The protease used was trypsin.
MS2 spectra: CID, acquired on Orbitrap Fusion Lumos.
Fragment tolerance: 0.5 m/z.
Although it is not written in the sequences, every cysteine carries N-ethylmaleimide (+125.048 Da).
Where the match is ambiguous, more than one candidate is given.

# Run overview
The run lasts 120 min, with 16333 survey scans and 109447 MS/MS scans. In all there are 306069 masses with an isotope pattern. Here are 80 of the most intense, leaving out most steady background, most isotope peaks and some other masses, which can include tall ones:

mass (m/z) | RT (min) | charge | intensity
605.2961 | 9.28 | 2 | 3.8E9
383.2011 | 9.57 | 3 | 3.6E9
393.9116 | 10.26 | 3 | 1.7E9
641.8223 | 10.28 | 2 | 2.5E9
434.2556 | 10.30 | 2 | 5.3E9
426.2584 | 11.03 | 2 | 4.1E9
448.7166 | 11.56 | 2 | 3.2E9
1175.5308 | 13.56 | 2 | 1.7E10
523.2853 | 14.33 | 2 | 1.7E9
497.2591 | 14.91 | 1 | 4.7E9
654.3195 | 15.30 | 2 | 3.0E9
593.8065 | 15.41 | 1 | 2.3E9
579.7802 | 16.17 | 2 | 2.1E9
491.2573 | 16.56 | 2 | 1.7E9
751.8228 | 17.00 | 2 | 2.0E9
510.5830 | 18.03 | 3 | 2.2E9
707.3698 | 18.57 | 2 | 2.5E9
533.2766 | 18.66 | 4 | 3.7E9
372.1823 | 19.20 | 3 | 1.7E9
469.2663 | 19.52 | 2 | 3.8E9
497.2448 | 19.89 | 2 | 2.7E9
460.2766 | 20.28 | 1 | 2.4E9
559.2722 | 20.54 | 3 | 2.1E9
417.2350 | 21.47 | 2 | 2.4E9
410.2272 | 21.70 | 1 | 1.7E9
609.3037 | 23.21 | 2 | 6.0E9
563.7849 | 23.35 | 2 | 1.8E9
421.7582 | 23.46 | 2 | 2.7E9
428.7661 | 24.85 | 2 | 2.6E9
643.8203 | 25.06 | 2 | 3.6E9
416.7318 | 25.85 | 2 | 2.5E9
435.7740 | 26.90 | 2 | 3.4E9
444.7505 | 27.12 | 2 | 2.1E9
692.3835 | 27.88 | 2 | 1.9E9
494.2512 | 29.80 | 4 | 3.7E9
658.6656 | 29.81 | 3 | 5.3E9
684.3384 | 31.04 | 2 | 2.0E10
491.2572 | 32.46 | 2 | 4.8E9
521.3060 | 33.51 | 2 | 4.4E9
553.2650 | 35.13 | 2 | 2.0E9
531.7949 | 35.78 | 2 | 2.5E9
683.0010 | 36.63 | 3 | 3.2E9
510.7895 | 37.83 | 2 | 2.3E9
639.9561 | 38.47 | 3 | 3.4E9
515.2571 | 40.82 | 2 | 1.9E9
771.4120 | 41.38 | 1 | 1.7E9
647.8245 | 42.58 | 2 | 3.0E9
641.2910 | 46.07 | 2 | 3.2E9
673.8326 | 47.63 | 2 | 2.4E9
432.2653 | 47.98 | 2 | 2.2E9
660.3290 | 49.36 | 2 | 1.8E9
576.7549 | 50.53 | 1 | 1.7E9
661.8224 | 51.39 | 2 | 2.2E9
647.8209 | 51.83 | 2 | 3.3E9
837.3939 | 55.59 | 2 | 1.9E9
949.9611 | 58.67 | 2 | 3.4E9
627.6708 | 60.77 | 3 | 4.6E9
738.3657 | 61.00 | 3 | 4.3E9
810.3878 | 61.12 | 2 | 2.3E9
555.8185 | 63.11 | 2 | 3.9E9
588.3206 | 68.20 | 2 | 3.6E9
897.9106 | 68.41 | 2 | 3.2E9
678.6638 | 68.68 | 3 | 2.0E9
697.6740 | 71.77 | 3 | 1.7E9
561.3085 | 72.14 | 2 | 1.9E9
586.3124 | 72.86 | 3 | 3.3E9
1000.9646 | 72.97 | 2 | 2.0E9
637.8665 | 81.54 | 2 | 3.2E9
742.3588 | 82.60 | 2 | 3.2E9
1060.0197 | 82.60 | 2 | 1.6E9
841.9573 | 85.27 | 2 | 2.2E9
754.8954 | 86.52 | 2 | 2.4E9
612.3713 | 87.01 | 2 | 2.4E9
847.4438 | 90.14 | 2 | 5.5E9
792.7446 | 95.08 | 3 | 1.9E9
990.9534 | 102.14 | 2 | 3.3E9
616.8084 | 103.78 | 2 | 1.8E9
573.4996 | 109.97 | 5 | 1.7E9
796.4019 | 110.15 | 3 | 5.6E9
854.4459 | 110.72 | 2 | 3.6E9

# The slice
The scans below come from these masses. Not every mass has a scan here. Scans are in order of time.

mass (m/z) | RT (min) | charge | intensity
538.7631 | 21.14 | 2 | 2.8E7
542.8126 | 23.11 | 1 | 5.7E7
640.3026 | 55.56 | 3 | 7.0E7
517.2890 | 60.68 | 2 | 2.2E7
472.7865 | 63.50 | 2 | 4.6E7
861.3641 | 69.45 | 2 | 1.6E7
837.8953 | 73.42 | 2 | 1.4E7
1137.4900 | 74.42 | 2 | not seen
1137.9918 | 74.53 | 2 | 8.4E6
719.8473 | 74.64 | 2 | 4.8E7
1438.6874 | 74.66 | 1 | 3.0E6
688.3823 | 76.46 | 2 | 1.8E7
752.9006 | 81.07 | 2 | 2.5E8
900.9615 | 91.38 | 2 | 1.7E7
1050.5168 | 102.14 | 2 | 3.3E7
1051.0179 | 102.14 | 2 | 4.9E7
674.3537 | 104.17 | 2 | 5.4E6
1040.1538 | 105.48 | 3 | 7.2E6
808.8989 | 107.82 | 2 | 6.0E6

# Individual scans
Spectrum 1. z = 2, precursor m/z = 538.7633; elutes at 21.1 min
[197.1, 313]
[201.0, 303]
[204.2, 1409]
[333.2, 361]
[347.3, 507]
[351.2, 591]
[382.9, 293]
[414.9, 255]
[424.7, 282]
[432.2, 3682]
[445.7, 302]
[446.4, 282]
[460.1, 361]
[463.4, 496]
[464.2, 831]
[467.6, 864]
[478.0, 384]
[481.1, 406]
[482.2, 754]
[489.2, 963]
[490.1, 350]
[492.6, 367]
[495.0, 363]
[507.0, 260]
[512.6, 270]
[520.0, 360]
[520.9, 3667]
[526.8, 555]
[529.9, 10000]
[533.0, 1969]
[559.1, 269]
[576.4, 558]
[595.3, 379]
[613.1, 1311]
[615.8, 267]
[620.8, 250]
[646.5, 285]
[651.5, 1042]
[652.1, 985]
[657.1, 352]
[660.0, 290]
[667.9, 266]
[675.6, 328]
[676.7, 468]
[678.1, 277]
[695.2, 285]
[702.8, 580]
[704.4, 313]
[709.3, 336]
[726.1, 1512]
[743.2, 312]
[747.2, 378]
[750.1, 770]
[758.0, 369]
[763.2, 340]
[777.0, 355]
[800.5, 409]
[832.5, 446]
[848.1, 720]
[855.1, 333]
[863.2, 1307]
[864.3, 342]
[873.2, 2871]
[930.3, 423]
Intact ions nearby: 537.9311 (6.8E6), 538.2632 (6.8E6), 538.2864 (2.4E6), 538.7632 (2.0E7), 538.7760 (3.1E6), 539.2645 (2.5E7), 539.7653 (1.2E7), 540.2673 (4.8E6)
Assigned peaks: b2-NH3 = 197.1; y2 = 204.2; b3 = 351.2; y7²⁺ = 432.2; b4 = 464.2; y4 = 482.2; y8²⁺ = 489.2; precursor-H2O²⁺ = 529.9; y5 = 613.1; y6-NH3 = 709.3; y6 = 726.1; y7 = 863.2; y7 iso1 = 864.3; b7 = 873.2; b8 = 930.3
Ranking:
1. VNHLMYDGK	99%

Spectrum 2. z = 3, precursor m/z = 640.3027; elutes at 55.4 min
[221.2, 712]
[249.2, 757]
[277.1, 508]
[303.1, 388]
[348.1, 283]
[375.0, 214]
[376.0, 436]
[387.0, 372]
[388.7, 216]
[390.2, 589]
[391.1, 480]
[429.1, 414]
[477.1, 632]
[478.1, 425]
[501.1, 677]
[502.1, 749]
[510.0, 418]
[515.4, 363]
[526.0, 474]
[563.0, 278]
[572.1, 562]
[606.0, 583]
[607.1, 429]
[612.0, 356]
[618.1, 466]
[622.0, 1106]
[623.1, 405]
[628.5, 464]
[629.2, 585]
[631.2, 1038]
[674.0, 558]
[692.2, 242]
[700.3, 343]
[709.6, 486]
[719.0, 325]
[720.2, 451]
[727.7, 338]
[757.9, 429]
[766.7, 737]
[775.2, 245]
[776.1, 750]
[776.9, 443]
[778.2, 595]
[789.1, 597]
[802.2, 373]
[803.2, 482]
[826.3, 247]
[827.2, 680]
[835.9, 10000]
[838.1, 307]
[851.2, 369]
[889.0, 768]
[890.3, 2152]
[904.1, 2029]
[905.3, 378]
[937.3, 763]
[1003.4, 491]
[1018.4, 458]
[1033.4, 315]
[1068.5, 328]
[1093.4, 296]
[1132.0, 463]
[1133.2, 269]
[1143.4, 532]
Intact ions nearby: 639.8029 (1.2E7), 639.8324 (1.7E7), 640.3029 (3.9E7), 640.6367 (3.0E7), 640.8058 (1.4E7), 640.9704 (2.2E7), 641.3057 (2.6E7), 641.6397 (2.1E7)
Assigned peaks: y3 = 387.0; y4 = 501.1; y5 = 629.2; y11²⁺ = 692.2; b13²⁺ = 766.7; y13²⁺ = 778.2; b7 = 802.2; y14²⁺ = 835.9; y8 = 1018.4; b10 = 1143.4
Ranking:
1. TFDTAEHVEIFQNPDR	99%

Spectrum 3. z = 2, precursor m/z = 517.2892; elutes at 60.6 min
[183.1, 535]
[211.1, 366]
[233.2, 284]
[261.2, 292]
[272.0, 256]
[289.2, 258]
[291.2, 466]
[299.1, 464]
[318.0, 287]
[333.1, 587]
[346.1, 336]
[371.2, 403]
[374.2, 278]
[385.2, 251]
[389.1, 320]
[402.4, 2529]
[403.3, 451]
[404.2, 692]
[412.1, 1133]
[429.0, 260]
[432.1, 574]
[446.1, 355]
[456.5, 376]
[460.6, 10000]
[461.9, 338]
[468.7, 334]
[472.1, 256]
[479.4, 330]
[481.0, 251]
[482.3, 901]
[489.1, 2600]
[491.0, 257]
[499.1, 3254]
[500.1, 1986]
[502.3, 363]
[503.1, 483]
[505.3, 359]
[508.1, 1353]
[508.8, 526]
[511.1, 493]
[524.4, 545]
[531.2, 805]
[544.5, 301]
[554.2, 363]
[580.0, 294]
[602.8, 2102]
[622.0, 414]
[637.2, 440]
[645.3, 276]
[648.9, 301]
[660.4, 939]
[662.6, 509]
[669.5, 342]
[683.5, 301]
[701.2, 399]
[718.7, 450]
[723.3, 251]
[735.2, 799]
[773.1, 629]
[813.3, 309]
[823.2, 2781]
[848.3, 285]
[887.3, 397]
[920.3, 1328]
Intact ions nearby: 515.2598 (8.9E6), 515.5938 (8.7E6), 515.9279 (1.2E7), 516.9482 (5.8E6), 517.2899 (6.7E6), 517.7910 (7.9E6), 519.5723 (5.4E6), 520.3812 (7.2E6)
Assigned peaks: a2 = 183.1; b2 = 211.1; y2 = 333.1; a3 = 346.1; b3 = 374.2; y6²⁺ = 412.1; y3 = 432.1; y7²⁺ = 460.6; b4 = 503.1; precursor-H2O²⁺ = 508.1; y4 = 531.2; y5 = 660.4; b6 = 701.2; y6 = 823.2; b7 = 887.3; y7 = 920.3
Ranking:
1. LPYEVVWK	99%

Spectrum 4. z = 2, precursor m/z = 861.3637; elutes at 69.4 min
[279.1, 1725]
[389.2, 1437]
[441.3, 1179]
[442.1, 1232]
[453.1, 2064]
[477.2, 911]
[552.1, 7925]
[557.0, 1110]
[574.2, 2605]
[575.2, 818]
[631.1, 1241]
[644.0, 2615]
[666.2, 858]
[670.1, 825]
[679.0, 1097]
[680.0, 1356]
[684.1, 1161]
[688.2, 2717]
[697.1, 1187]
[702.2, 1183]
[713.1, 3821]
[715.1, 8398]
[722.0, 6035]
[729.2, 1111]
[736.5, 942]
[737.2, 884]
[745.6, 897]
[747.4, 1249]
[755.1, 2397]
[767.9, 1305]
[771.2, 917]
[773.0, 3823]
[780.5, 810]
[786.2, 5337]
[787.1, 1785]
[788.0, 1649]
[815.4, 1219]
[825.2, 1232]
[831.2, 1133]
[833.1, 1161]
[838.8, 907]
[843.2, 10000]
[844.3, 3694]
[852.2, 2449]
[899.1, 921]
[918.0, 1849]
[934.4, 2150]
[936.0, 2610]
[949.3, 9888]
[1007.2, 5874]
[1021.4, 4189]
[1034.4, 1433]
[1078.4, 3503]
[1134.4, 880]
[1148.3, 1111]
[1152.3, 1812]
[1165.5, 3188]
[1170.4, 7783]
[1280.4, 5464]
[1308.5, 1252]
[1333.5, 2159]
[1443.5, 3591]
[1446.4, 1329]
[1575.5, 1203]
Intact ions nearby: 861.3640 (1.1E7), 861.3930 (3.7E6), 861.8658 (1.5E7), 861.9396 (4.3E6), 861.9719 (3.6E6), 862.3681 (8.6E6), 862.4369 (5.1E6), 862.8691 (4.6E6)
Assigned peaks: b2 = 279.1; y3 = 389.2; b3 = 442.1; y4 = 552.1; b4 = 557.0; b5 = 644.0; y5-H2O = 697.1; y5 = 715.1; y11²⁺ = 722.0; b6-H2O = 755.1; b6 = 773.0; y6 = 786.2; y6 iso1 = 787.1; precursor-H2O²⁺ = 852.2; b7 = 936.0; y7 = 949.3; b8 = 1007.2; y8 = 1078.4; y9-NH3 = 1148.3; b9-H2O = 1152.3; y9 = 1165.5; b9 = 1170.4; y10 = 1280.4; b10 = 1333.5; y11 = 1443.5; b11 = 1446.4; b12 = 1575.5
Ranking:
1. DYYDSEYAYYIEK	99%

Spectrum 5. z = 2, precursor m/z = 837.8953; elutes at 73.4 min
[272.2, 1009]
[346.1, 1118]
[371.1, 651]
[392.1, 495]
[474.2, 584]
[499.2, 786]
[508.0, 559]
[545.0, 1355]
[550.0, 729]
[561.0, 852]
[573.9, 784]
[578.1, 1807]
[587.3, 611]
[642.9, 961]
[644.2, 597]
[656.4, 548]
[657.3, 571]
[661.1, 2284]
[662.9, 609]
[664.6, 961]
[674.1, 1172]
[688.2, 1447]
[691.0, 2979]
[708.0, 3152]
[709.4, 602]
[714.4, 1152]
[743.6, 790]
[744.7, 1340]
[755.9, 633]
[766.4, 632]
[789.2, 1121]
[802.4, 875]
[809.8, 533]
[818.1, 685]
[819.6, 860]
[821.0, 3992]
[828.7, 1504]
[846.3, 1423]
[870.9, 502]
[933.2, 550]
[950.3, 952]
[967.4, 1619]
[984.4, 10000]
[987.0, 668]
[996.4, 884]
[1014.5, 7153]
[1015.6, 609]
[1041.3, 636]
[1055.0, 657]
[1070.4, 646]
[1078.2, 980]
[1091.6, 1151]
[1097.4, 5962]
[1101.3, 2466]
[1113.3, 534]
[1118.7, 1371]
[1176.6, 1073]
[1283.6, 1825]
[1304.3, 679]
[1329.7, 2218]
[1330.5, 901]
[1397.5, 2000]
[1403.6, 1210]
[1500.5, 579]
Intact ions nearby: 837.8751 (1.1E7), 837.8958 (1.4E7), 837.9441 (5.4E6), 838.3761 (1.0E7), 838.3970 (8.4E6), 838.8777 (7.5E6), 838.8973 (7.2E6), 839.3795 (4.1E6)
Assigned peaks: b3 = 346.1; y4 = 474.2; b4 = 573.9; y5 = 587.3; b5-H2O = 642.9; b5 = 661.1; y6 = 688.2; y7 = 789.2; precursor-H2O²⁺ = 828.7; y8 = 846.3; y10-H2O = 996.4; y10 = 1014.5; y10 iso1 = 1015.6; b10-H2O = 1070.4; y11 = 1101.3; y12 = 1329.7; b14 = 1500.5
Ranking:
1. DMVCSPAGTTIEAVR	99%

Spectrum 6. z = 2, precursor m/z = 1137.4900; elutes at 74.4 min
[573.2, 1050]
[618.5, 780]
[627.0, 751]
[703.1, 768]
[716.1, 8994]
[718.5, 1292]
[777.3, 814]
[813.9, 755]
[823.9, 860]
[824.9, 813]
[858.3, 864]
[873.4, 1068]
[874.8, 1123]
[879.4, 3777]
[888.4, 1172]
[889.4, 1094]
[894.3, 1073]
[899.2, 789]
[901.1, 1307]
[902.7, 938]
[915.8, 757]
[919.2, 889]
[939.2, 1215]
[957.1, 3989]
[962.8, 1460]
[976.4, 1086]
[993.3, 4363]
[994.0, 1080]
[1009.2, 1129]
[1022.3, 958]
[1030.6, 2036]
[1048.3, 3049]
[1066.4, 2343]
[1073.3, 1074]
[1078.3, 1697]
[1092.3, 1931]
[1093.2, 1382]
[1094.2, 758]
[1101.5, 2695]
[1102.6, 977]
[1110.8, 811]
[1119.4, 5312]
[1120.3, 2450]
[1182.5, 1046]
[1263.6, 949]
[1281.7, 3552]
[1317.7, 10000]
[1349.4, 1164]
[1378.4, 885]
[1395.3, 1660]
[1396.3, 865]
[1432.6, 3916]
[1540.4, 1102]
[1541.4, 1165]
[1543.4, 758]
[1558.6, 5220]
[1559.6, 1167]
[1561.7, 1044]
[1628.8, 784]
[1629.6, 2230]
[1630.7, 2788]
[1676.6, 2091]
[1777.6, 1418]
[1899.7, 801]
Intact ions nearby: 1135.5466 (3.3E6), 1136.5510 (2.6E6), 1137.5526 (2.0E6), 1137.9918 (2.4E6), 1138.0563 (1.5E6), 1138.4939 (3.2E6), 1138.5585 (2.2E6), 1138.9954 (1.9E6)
Assigned peaks: y6 = 716.1; a7 = 813.9; y7 = 879.4; b8-H2O = 939.2; b8 = 957.1; y16²⁺ = 962.8; y8-NH3 = 976.4; y8 = 993.3; y9 = 1092.3; y9 iso1 = 1093.2; b10 = 1182.5; b11 = 1281.7; y11 = 1317.7; b12-NH3 = 1378.4; b12 = 1395.3; b12 iso1 = 1396.3; y12 = 1432.6; b13-H2O = 1540.4; b13-NH3 = 1541.4; y13-H2O = 1543.4; b13 = 1558.6; b13 iso1 = 1559.6; y13 = 1561.7; y14 = 1676.6; y15 = 1777.6; b16 = 1899.7
Ranking:
1. GYEFTDEDPQVNYPDELDK	99%

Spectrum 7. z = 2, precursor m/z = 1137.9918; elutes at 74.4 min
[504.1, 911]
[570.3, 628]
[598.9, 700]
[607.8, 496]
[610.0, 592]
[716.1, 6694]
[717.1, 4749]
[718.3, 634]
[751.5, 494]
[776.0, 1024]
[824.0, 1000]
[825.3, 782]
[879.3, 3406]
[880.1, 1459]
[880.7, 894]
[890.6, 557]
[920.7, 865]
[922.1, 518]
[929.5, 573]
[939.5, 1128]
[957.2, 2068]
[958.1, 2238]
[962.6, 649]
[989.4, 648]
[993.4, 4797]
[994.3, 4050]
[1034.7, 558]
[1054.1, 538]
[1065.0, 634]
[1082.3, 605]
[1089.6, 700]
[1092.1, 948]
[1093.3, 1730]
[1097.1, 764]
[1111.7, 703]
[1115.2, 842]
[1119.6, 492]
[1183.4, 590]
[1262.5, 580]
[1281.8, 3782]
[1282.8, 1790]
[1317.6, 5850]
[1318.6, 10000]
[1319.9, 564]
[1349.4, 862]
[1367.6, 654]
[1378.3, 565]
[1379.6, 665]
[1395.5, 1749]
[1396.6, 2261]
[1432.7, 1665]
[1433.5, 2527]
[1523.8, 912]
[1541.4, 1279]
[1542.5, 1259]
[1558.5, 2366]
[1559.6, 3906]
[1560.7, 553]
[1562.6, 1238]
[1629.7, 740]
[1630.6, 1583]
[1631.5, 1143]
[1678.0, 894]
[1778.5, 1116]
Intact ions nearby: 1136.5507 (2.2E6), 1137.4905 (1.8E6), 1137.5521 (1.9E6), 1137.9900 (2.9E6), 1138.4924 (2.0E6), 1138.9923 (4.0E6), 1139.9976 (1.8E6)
Against scan 6, this peptide measures about 1.00 Da heavier. Shared peaks include scan 6's b8, y6 and y7.
Assigned peaks: y4 = 504.1; a5 = 570.3; y6 = 716.1; y7 = 879.3; y7 iso1 = 880.1; y15-H2O²⁺ = 880.7; b8 = 957.2; y9 = 1093.3; y11 = 1318.6; b12-H2O = 1378.3; b12-NH3 = 1379.6; b12 = 1396.6; y12 = 1433.5; b13-H2O = 1541.4; b13 = 1559.6; b13 iso1 = 1560.7; y13 = 1562.6; y15 = 1778.5
Ranking:
1. GYEFTDEDPQVN(deam)YPDELDK	50%
2. GYEFTDEDPQ(deam)VNYPDELDK	35%
3. something unlisted	15%

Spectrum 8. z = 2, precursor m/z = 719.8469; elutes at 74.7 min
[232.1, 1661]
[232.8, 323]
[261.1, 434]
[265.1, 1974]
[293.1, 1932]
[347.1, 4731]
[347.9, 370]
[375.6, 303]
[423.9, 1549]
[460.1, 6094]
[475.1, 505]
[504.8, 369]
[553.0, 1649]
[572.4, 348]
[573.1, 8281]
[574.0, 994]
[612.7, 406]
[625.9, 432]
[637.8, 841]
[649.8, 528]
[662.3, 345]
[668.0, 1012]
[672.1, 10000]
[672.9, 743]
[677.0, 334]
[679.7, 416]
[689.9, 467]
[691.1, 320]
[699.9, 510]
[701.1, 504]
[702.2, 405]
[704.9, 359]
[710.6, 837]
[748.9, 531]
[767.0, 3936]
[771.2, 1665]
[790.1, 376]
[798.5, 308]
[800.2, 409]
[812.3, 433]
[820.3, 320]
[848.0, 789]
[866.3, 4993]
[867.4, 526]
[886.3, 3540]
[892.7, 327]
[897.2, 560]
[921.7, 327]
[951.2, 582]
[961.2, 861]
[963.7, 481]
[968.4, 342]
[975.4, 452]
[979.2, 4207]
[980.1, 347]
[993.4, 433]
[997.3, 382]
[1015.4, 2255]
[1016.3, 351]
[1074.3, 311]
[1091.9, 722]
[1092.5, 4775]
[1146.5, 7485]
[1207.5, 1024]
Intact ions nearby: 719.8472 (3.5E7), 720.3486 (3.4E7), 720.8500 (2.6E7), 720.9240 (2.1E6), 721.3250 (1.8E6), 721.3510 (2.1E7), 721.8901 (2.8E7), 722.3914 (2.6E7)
Assigned peaks: y2 = 232.1; a2 = 265.1; b2 = 293.1; y3 = 347.1; b3 = 423.9; y4 = 460.1; b4 = 553.0; y5 = 573.1; y5 iso1 = 574.0; b5 = 668.0; y6 = 672.1; precursor-H2O²⁺ = 710.6; b6 = 767.0; y7 = 771.2; b7 = 866.3; b7 iso1 = 867.4; y8 = 886.3; b8-H2O = 961.2; b8 = 979.2; b8 iso1 = 980.1; y9-H2O = 997.3; y9 = 1015.4; y9 iso1 = 1016.3; b9-H2O = 1074.3; b9 = 1092.5; y10 = 1146.5; b10 = 1207.5
Ranking:
1. YEMQ(deam)DVVIIDGR	99%

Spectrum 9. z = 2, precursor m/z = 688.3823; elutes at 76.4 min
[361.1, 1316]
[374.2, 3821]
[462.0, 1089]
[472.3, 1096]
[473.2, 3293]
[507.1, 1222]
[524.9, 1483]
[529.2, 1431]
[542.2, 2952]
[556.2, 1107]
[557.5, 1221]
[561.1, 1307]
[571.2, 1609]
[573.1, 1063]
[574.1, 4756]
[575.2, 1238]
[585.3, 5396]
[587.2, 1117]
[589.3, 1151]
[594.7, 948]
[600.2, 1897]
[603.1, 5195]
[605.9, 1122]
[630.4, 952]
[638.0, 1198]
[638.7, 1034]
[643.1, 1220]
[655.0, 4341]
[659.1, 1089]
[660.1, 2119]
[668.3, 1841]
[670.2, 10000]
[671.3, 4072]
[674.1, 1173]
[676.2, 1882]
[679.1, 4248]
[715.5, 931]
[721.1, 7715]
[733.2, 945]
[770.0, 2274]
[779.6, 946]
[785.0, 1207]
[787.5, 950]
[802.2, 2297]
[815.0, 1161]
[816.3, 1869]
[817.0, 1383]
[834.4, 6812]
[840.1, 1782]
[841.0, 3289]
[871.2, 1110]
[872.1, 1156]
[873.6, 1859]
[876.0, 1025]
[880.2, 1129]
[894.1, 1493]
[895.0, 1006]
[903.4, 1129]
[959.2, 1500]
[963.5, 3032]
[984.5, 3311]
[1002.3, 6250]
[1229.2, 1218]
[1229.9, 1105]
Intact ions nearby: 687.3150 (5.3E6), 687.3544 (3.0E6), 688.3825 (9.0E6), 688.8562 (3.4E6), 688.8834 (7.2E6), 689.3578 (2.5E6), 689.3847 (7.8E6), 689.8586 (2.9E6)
Assigned peaks: y6²⁺ = 361.1; y3 = 374.2; y4 = 473.2; b5 = 542.2; y5-H2O = 556.2; y5 = 574.1; y5 iso1 = 575.2; y10²⁺ = 603.1; b6 = 655.0; precursor-H2O²⁺ = 679.1; y6 = 721.1; b7 = 802.2; y7 = 834.4; b8 = 903.4; y8 = 963.5; b9 = 1002.3
Ranking:
1. GLNQEIFTVNIK	99%

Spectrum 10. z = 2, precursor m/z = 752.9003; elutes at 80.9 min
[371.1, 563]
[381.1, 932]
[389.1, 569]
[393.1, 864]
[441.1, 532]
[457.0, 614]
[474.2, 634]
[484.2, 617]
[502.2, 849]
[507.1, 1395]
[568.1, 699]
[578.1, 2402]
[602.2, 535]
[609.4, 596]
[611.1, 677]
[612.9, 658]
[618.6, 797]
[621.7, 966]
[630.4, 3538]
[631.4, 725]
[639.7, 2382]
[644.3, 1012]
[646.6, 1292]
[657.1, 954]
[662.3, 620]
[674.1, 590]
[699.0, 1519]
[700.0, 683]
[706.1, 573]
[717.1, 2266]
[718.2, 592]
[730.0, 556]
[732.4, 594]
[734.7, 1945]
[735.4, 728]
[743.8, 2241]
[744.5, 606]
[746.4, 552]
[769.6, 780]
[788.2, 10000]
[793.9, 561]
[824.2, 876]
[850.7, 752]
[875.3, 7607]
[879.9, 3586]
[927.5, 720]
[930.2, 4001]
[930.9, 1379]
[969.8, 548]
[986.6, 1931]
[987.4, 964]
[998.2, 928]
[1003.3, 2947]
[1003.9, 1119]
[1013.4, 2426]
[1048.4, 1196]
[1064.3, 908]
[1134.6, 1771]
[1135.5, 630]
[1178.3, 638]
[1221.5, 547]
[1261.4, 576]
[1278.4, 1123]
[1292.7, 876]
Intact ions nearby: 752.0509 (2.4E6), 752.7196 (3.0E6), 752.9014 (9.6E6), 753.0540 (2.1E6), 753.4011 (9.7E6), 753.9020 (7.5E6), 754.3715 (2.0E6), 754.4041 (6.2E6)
Assigned peaks: b4 = 371.1; y3 = 393.1; a5 = 474.2; b5-H2O = 484.2; b5 or y9²⁺ = 502.2; y4 = 507.1; y5 = 578.1; y11²⁺ = 611.1; b6 = 630.4; b6 iso1 = 631.4; y12²⁺ = 639.7; b7 = 717.1; b7 iso1 = 718.2; precursor-H2O²⁺ = 743.8; y7 = 788.2; y8 = 875.3; b9 = 927.5; b10 = 998.2; y9 = 1003.3; y10 = 1134.6; y10 iso1 = 1135.5; y11 = 1221.5; y12-NH3 = 1261.4; y12 = 1278.4
Ranking:
1. LLGSMQSPIANFAR	99%

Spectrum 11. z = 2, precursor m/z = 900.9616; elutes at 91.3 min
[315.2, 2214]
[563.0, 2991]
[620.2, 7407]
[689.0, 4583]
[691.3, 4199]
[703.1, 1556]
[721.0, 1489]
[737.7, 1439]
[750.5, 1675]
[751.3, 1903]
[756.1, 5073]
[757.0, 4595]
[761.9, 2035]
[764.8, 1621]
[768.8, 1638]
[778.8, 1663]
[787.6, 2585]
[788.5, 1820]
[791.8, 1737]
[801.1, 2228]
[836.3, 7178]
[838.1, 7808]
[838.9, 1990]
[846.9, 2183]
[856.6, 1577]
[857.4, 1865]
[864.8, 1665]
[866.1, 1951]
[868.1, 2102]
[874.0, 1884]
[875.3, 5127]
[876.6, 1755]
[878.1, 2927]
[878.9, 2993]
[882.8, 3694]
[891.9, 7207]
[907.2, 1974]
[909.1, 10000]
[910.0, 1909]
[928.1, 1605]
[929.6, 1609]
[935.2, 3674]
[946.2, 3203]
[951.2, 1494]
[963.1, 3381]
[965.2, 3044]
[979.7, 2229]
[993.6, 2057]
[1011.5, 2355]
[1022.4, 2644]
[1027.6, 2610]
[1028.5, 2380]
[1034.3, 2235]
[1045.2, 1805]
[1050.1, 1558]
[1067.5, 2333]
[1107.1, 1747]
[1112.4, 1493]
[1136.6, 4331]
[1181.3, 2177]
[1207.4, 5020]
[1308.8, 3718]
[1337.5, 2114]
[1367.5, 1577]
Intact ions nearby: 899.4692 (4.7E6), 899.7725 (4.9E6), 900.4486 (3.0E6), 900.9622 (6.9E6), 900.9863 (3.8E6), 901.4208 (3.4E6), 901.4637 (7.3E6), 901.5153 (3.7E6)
Assigned peaks: y3 = 315.2; y5 = 563.0; y6 = 620.2; y7 = 691.3; y8 = 838.1; y8 iso1 = 838.9; precursor-H2O²⁺ = 891.9; y9 = 909.1; y9 iso1 = 910.0; b9 = 963.1; y10 = 1022.4; y11 = 1136.6; b11 = 1181.3; y12 = 1207.4; y13 = 1308.8; b13-H2O = 1367.5
Ranking:
1. LSEYTANIAFAGFTAPK	99%

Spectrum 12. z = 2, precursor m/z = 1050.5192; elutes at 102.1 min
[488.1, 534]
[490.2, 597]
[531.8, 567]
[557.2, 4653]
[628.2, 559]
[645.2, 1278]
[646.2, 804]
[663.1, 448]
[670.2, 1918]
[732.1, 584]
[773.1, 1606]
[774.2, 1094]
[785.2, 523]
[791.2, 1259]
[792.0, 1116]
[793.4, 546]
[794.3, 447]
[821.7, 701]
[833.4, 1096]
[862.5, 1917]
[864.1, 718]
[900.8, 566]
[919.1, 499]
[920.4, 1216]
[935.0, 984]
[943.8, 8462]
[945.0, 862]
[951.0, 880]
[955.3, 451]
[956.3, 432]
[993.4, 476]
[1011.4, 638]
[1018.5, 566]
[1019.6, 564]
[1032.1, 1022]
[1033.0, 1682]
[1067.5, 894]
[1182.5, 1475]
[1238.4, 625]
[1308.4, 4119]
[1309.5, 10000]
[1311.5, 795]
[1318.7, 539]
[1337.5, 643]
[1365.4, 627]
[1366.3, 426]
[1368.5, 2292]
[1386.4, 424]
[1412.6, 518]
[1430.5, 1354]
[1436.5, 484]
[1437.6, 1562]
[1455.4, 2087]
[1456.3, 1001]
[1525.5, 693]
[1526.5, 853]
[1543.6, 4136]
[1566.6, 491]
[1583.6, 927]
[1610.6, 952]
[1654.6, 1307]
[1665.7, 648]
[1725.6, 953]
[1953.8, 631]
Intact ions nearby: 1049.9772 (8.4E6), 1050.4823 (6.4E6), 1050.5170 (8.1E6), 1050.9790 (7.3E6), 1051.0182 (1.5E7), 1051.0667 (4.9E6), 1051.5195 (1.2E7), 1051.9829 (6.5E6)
Assigned peaks: y5 = 557.2; b6-NH3 = 628.2; b6 = 645.2; y6 = 670.2; b7 = 732.1; y7 = 833.4; y8 = 920.4; y9 = 1067.5; y10 = 1182.5; y11 = 1311.5; y12 = 1368.5; b13-H2O = 1412.6; b13 = 1430.5; y13-H2O = 1437.6; y13 = 1455.4; y13 iso1 = 1456.3; b14-H2O = 1525.5; b14-NH3 = 1526.5; b14 = 1543.6; y14-NH3 = 1566.6; y14 = 1583.6; y15 = 1654.6; y16 = 1725.6; b18 = 1953.8
Ranking:
1. FNIAAQSGEDFSYLPAIEK	99%

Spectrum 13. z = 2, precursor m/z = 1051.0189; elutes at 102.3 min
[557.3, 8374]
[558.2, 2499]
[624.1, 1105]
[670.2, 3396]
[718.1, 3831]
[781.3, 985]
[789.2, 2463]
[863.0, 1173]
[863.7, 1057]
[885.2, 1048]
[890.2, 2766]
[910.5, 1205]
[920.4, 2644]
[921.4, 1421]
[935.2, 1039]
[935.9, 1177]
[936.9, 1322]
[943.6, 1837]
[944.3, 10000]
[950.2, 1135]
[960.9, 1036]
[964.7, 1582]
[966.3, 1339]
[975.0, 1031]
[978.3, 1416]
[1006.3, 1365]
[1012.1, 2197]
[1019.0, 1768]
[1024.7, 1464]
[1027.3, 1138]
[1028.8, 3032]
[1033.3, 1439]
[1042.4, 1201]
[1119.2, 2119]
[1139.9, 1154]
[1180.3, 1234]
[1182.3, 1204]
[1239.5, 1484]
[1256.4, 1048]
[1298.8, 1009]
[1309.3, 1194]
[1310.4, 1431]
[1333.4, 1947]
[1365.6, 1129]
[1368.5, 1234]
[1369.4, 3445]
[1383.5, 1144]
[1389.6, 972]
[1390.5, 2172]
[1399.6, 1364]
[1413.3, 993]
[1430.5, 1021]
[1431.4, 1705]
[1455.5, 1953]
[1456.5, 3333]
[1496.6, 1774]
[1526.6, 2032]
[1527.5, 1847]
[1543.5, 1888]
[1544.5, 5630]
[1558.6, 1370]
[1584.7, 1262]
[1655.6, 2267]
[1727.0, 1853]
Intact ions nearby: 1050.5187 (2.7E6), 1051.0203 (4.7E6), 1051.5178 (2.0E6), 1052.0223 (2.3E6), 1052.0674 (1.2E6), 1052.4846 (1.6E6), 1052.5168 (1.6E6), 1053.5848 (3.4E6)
Assigned peaks: y5 = 557.3; y5 iso1 = 558.2; y6 = 670.2; b8 = 789.2; y8 = 920.4; y8 iso1 = 921.4; b10 = 1033.3; b11 = 1180.3; y12 = 1368.5; b13 = 1430.5; y13 = 1455.5; b14-NH3 = 1526.6; b14-NH3 iso1 = 1527.5; b14 = 1543.5
Ranking:
1. FNIAAQSGEDFSYLPAIEK picked at isotope +1	98%

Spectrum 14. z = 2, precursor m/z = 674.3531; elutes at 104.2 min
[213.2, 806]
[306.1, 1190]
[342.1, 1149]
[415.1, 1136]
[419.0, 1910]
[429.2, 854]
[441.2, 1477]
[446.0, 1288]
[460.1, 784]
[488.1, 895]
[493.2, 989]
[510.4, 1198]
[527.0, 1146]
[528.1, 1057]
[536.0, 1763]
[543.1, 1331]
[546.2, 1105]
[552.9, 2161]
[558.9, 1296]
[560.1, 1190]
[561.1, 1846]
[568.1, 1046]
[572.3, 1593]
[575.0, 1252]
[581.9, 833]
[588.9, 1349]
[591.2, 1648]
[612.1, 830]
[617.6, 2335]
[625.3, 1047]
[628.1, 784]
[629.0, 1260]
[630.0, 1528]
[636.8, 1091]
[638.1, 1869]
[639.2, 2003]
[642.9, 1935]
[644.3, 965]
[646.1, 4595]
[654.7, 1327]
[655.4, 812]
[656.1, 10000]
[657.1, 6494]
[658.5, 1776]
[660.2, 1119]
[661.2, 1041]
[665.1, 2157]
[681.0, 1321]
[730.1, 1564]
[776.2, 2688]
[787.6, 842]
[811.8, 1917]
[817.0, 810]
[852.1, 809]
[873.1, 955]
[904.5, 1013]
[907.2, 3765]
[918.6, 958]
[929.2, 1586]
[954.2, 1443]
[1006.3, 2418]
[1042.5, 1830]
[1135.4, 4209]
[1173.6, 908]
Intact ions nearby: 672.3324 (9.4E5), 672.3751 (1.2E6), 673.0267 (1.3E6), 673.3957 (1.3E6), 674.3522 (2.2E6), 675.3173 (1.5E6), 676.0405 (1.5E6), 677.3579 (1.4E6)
Assigned peaks: b2 = 213.2; y2 = 306.1; b3 = 342.1; y3 = 419.0; b4 = 441.2; b5 = 572.3; precursor-H2O²⁺ = 665.1; y6 = 776.2; y7 = 907.2; b8 = 929.2; y8 = 1006.3; b9 = 1042.5; y9 = 1135.4; b10 = 1173.6
Ranking:
1. LVEVMDELLMR	99%

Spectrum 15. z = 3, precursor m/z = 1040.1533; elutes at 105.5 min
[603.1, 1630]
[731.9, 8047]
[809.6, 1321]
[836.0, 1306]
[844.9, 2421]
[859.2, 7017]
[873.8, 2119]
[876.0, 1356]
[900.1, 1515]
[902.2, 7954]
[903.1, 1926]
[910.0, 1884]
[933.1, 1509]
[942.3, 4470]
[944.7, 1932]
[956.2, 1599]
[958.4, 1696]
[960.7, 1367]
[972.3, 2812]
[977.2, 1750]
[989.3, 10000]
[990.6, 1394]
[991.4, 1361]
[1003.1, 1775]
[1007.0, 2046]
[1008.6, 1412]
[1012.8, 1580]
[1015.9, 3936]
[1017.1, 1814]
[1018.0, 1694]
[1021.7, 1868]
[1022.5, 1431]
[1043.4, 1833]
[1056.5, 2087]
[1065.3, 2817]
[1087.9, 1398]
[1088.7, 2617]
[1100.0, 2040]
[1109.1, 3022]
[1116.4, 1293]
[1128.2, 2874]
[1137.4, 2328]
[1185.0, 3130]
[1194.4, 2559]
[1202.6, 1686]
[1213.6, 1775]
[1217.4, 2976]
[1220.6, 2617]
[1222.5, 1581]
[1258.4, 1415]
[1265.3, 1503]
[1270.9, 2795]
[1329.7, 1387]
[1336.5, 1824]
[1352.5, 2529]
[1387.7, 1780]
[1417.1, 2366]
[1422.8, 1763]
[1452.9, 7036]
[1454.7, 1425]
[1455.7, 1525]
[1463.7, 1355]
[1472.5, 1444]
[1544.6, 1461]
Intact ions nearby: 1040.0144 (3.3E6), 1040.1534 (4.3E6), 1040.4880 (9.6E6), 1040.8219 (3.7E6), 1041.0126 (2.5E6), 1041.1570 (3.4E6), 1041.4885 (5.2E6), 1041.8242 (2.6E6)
Assigned peaks: y5 = 603.1; y16²⁺ = 873.8; y8 = 902.2; y8 iso1 = 903.1; y17²⁺ = 942.3; y9-NH3 = 972.3; y9 = 989.3; b17²⁺ = 1015.9; b18²⁺ = 1065.3; b19-H2O²⁺ = 1100.0; b19²⁺ = 1109.1; b20²⁺ = 1137.4; b21-H2O²⁺ = 1185.0; y11 = 1217.4; b22²⁺ = 1258.4; y22²⁺ = 1270.9; y23²⁺ = 1352.5; b24²⁺ = 1387.7; y24²⁺ = 1417.1; y25²⁺ = 1452.9; b26-H2O²⁺ = 1463.7; b26²⁺ = 1472.5
Ranking:
1. TIAEYNEDIWHLGETEEVSGIEEEAVR	99%

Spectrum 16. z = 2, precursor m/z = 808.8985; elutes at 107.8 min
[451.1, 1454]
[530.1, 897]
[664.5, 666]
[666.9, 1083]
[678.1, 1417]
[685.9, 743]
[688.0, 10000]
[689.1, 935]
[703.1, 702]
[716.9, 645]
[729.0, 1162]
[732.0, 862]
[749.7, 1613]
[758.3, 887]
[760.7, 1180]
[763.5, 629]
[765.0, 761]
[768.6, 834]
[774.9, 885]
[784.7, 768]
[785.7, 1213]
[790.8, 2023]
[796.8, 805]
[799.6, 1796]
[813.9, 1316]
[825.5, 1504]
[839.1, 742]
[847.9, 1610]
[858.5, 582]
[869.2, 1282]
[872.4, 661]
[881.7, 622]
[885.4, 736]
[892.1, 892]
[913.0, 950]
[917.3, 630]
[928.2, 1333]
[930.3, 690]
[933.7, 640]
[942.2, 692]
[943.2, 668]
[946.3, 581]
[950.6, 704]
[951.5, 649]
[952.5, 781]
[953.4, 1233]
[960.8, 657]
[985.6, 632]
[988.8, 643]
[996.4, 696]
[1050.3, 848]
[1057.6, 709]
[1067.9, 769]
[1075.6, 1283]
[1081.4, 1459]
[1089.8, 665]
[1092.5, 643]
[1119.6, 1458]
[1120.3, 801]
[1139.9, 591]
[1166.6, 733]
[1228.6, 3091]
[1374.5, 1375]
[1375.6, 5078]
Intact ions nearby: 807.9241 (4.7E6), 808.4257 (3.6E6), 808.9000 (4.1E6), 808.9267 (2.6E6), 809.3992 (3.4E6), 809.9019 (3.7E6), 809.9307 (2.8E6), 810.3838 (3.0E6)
Assigned peaks: y3 = 451.1; y5 = 678.1; y12²⁺ = 758.3; y6 = 825.5; y7 = 953.4; y8 = 1081.4; b10 = 1166.6; y9 = 1228.6
Ranking:
1. TGMVFQQFNLFER	95%

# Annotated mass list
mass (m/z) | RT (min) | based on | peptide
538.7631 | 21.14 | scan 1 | VNHLMYDGK
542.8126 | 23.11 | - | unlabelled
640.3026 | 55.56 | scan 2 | TFDTAEHVEIFQNPDR
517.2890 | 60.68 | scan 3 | LPYEVVWK
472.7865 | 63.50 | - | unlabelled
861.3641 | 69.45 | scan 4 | DYYDSEYAYYIEK
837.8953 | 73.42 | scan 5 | DMVCSPAGTTIEAVR
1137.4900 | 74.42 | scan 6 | GYEFTDEDPQVNYPDELDK
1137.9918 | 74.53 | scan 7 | GYEFTDEDPQVN(deam)YPDELDK (uncertain)
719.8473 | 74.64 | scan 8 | YEMQ(deam)DVVIIDGR
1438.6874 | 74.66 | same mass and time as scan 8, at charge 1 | YEMQ(deam)DVVIIDGR
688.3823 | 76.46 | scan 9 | GLNQEIFTVNIK
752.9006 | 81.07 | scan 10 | LLGSMQSPIANFAR
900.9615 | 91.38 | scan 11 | LSEYTANIAFAGFTAPK
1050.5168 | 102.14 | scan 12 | FNIAAQSGEDFSYLPAIEK
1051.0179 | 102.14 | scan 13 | FNIAAQSGEDFSYLPAIEK picked at isotope +1
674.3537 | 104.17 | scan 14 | LVEVMDELLMR
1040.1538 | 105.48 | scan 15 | TIAEYNEDIWHLGETEEVSGIEEEAVR
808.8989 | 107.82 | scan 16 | TGMVFQQFNLFER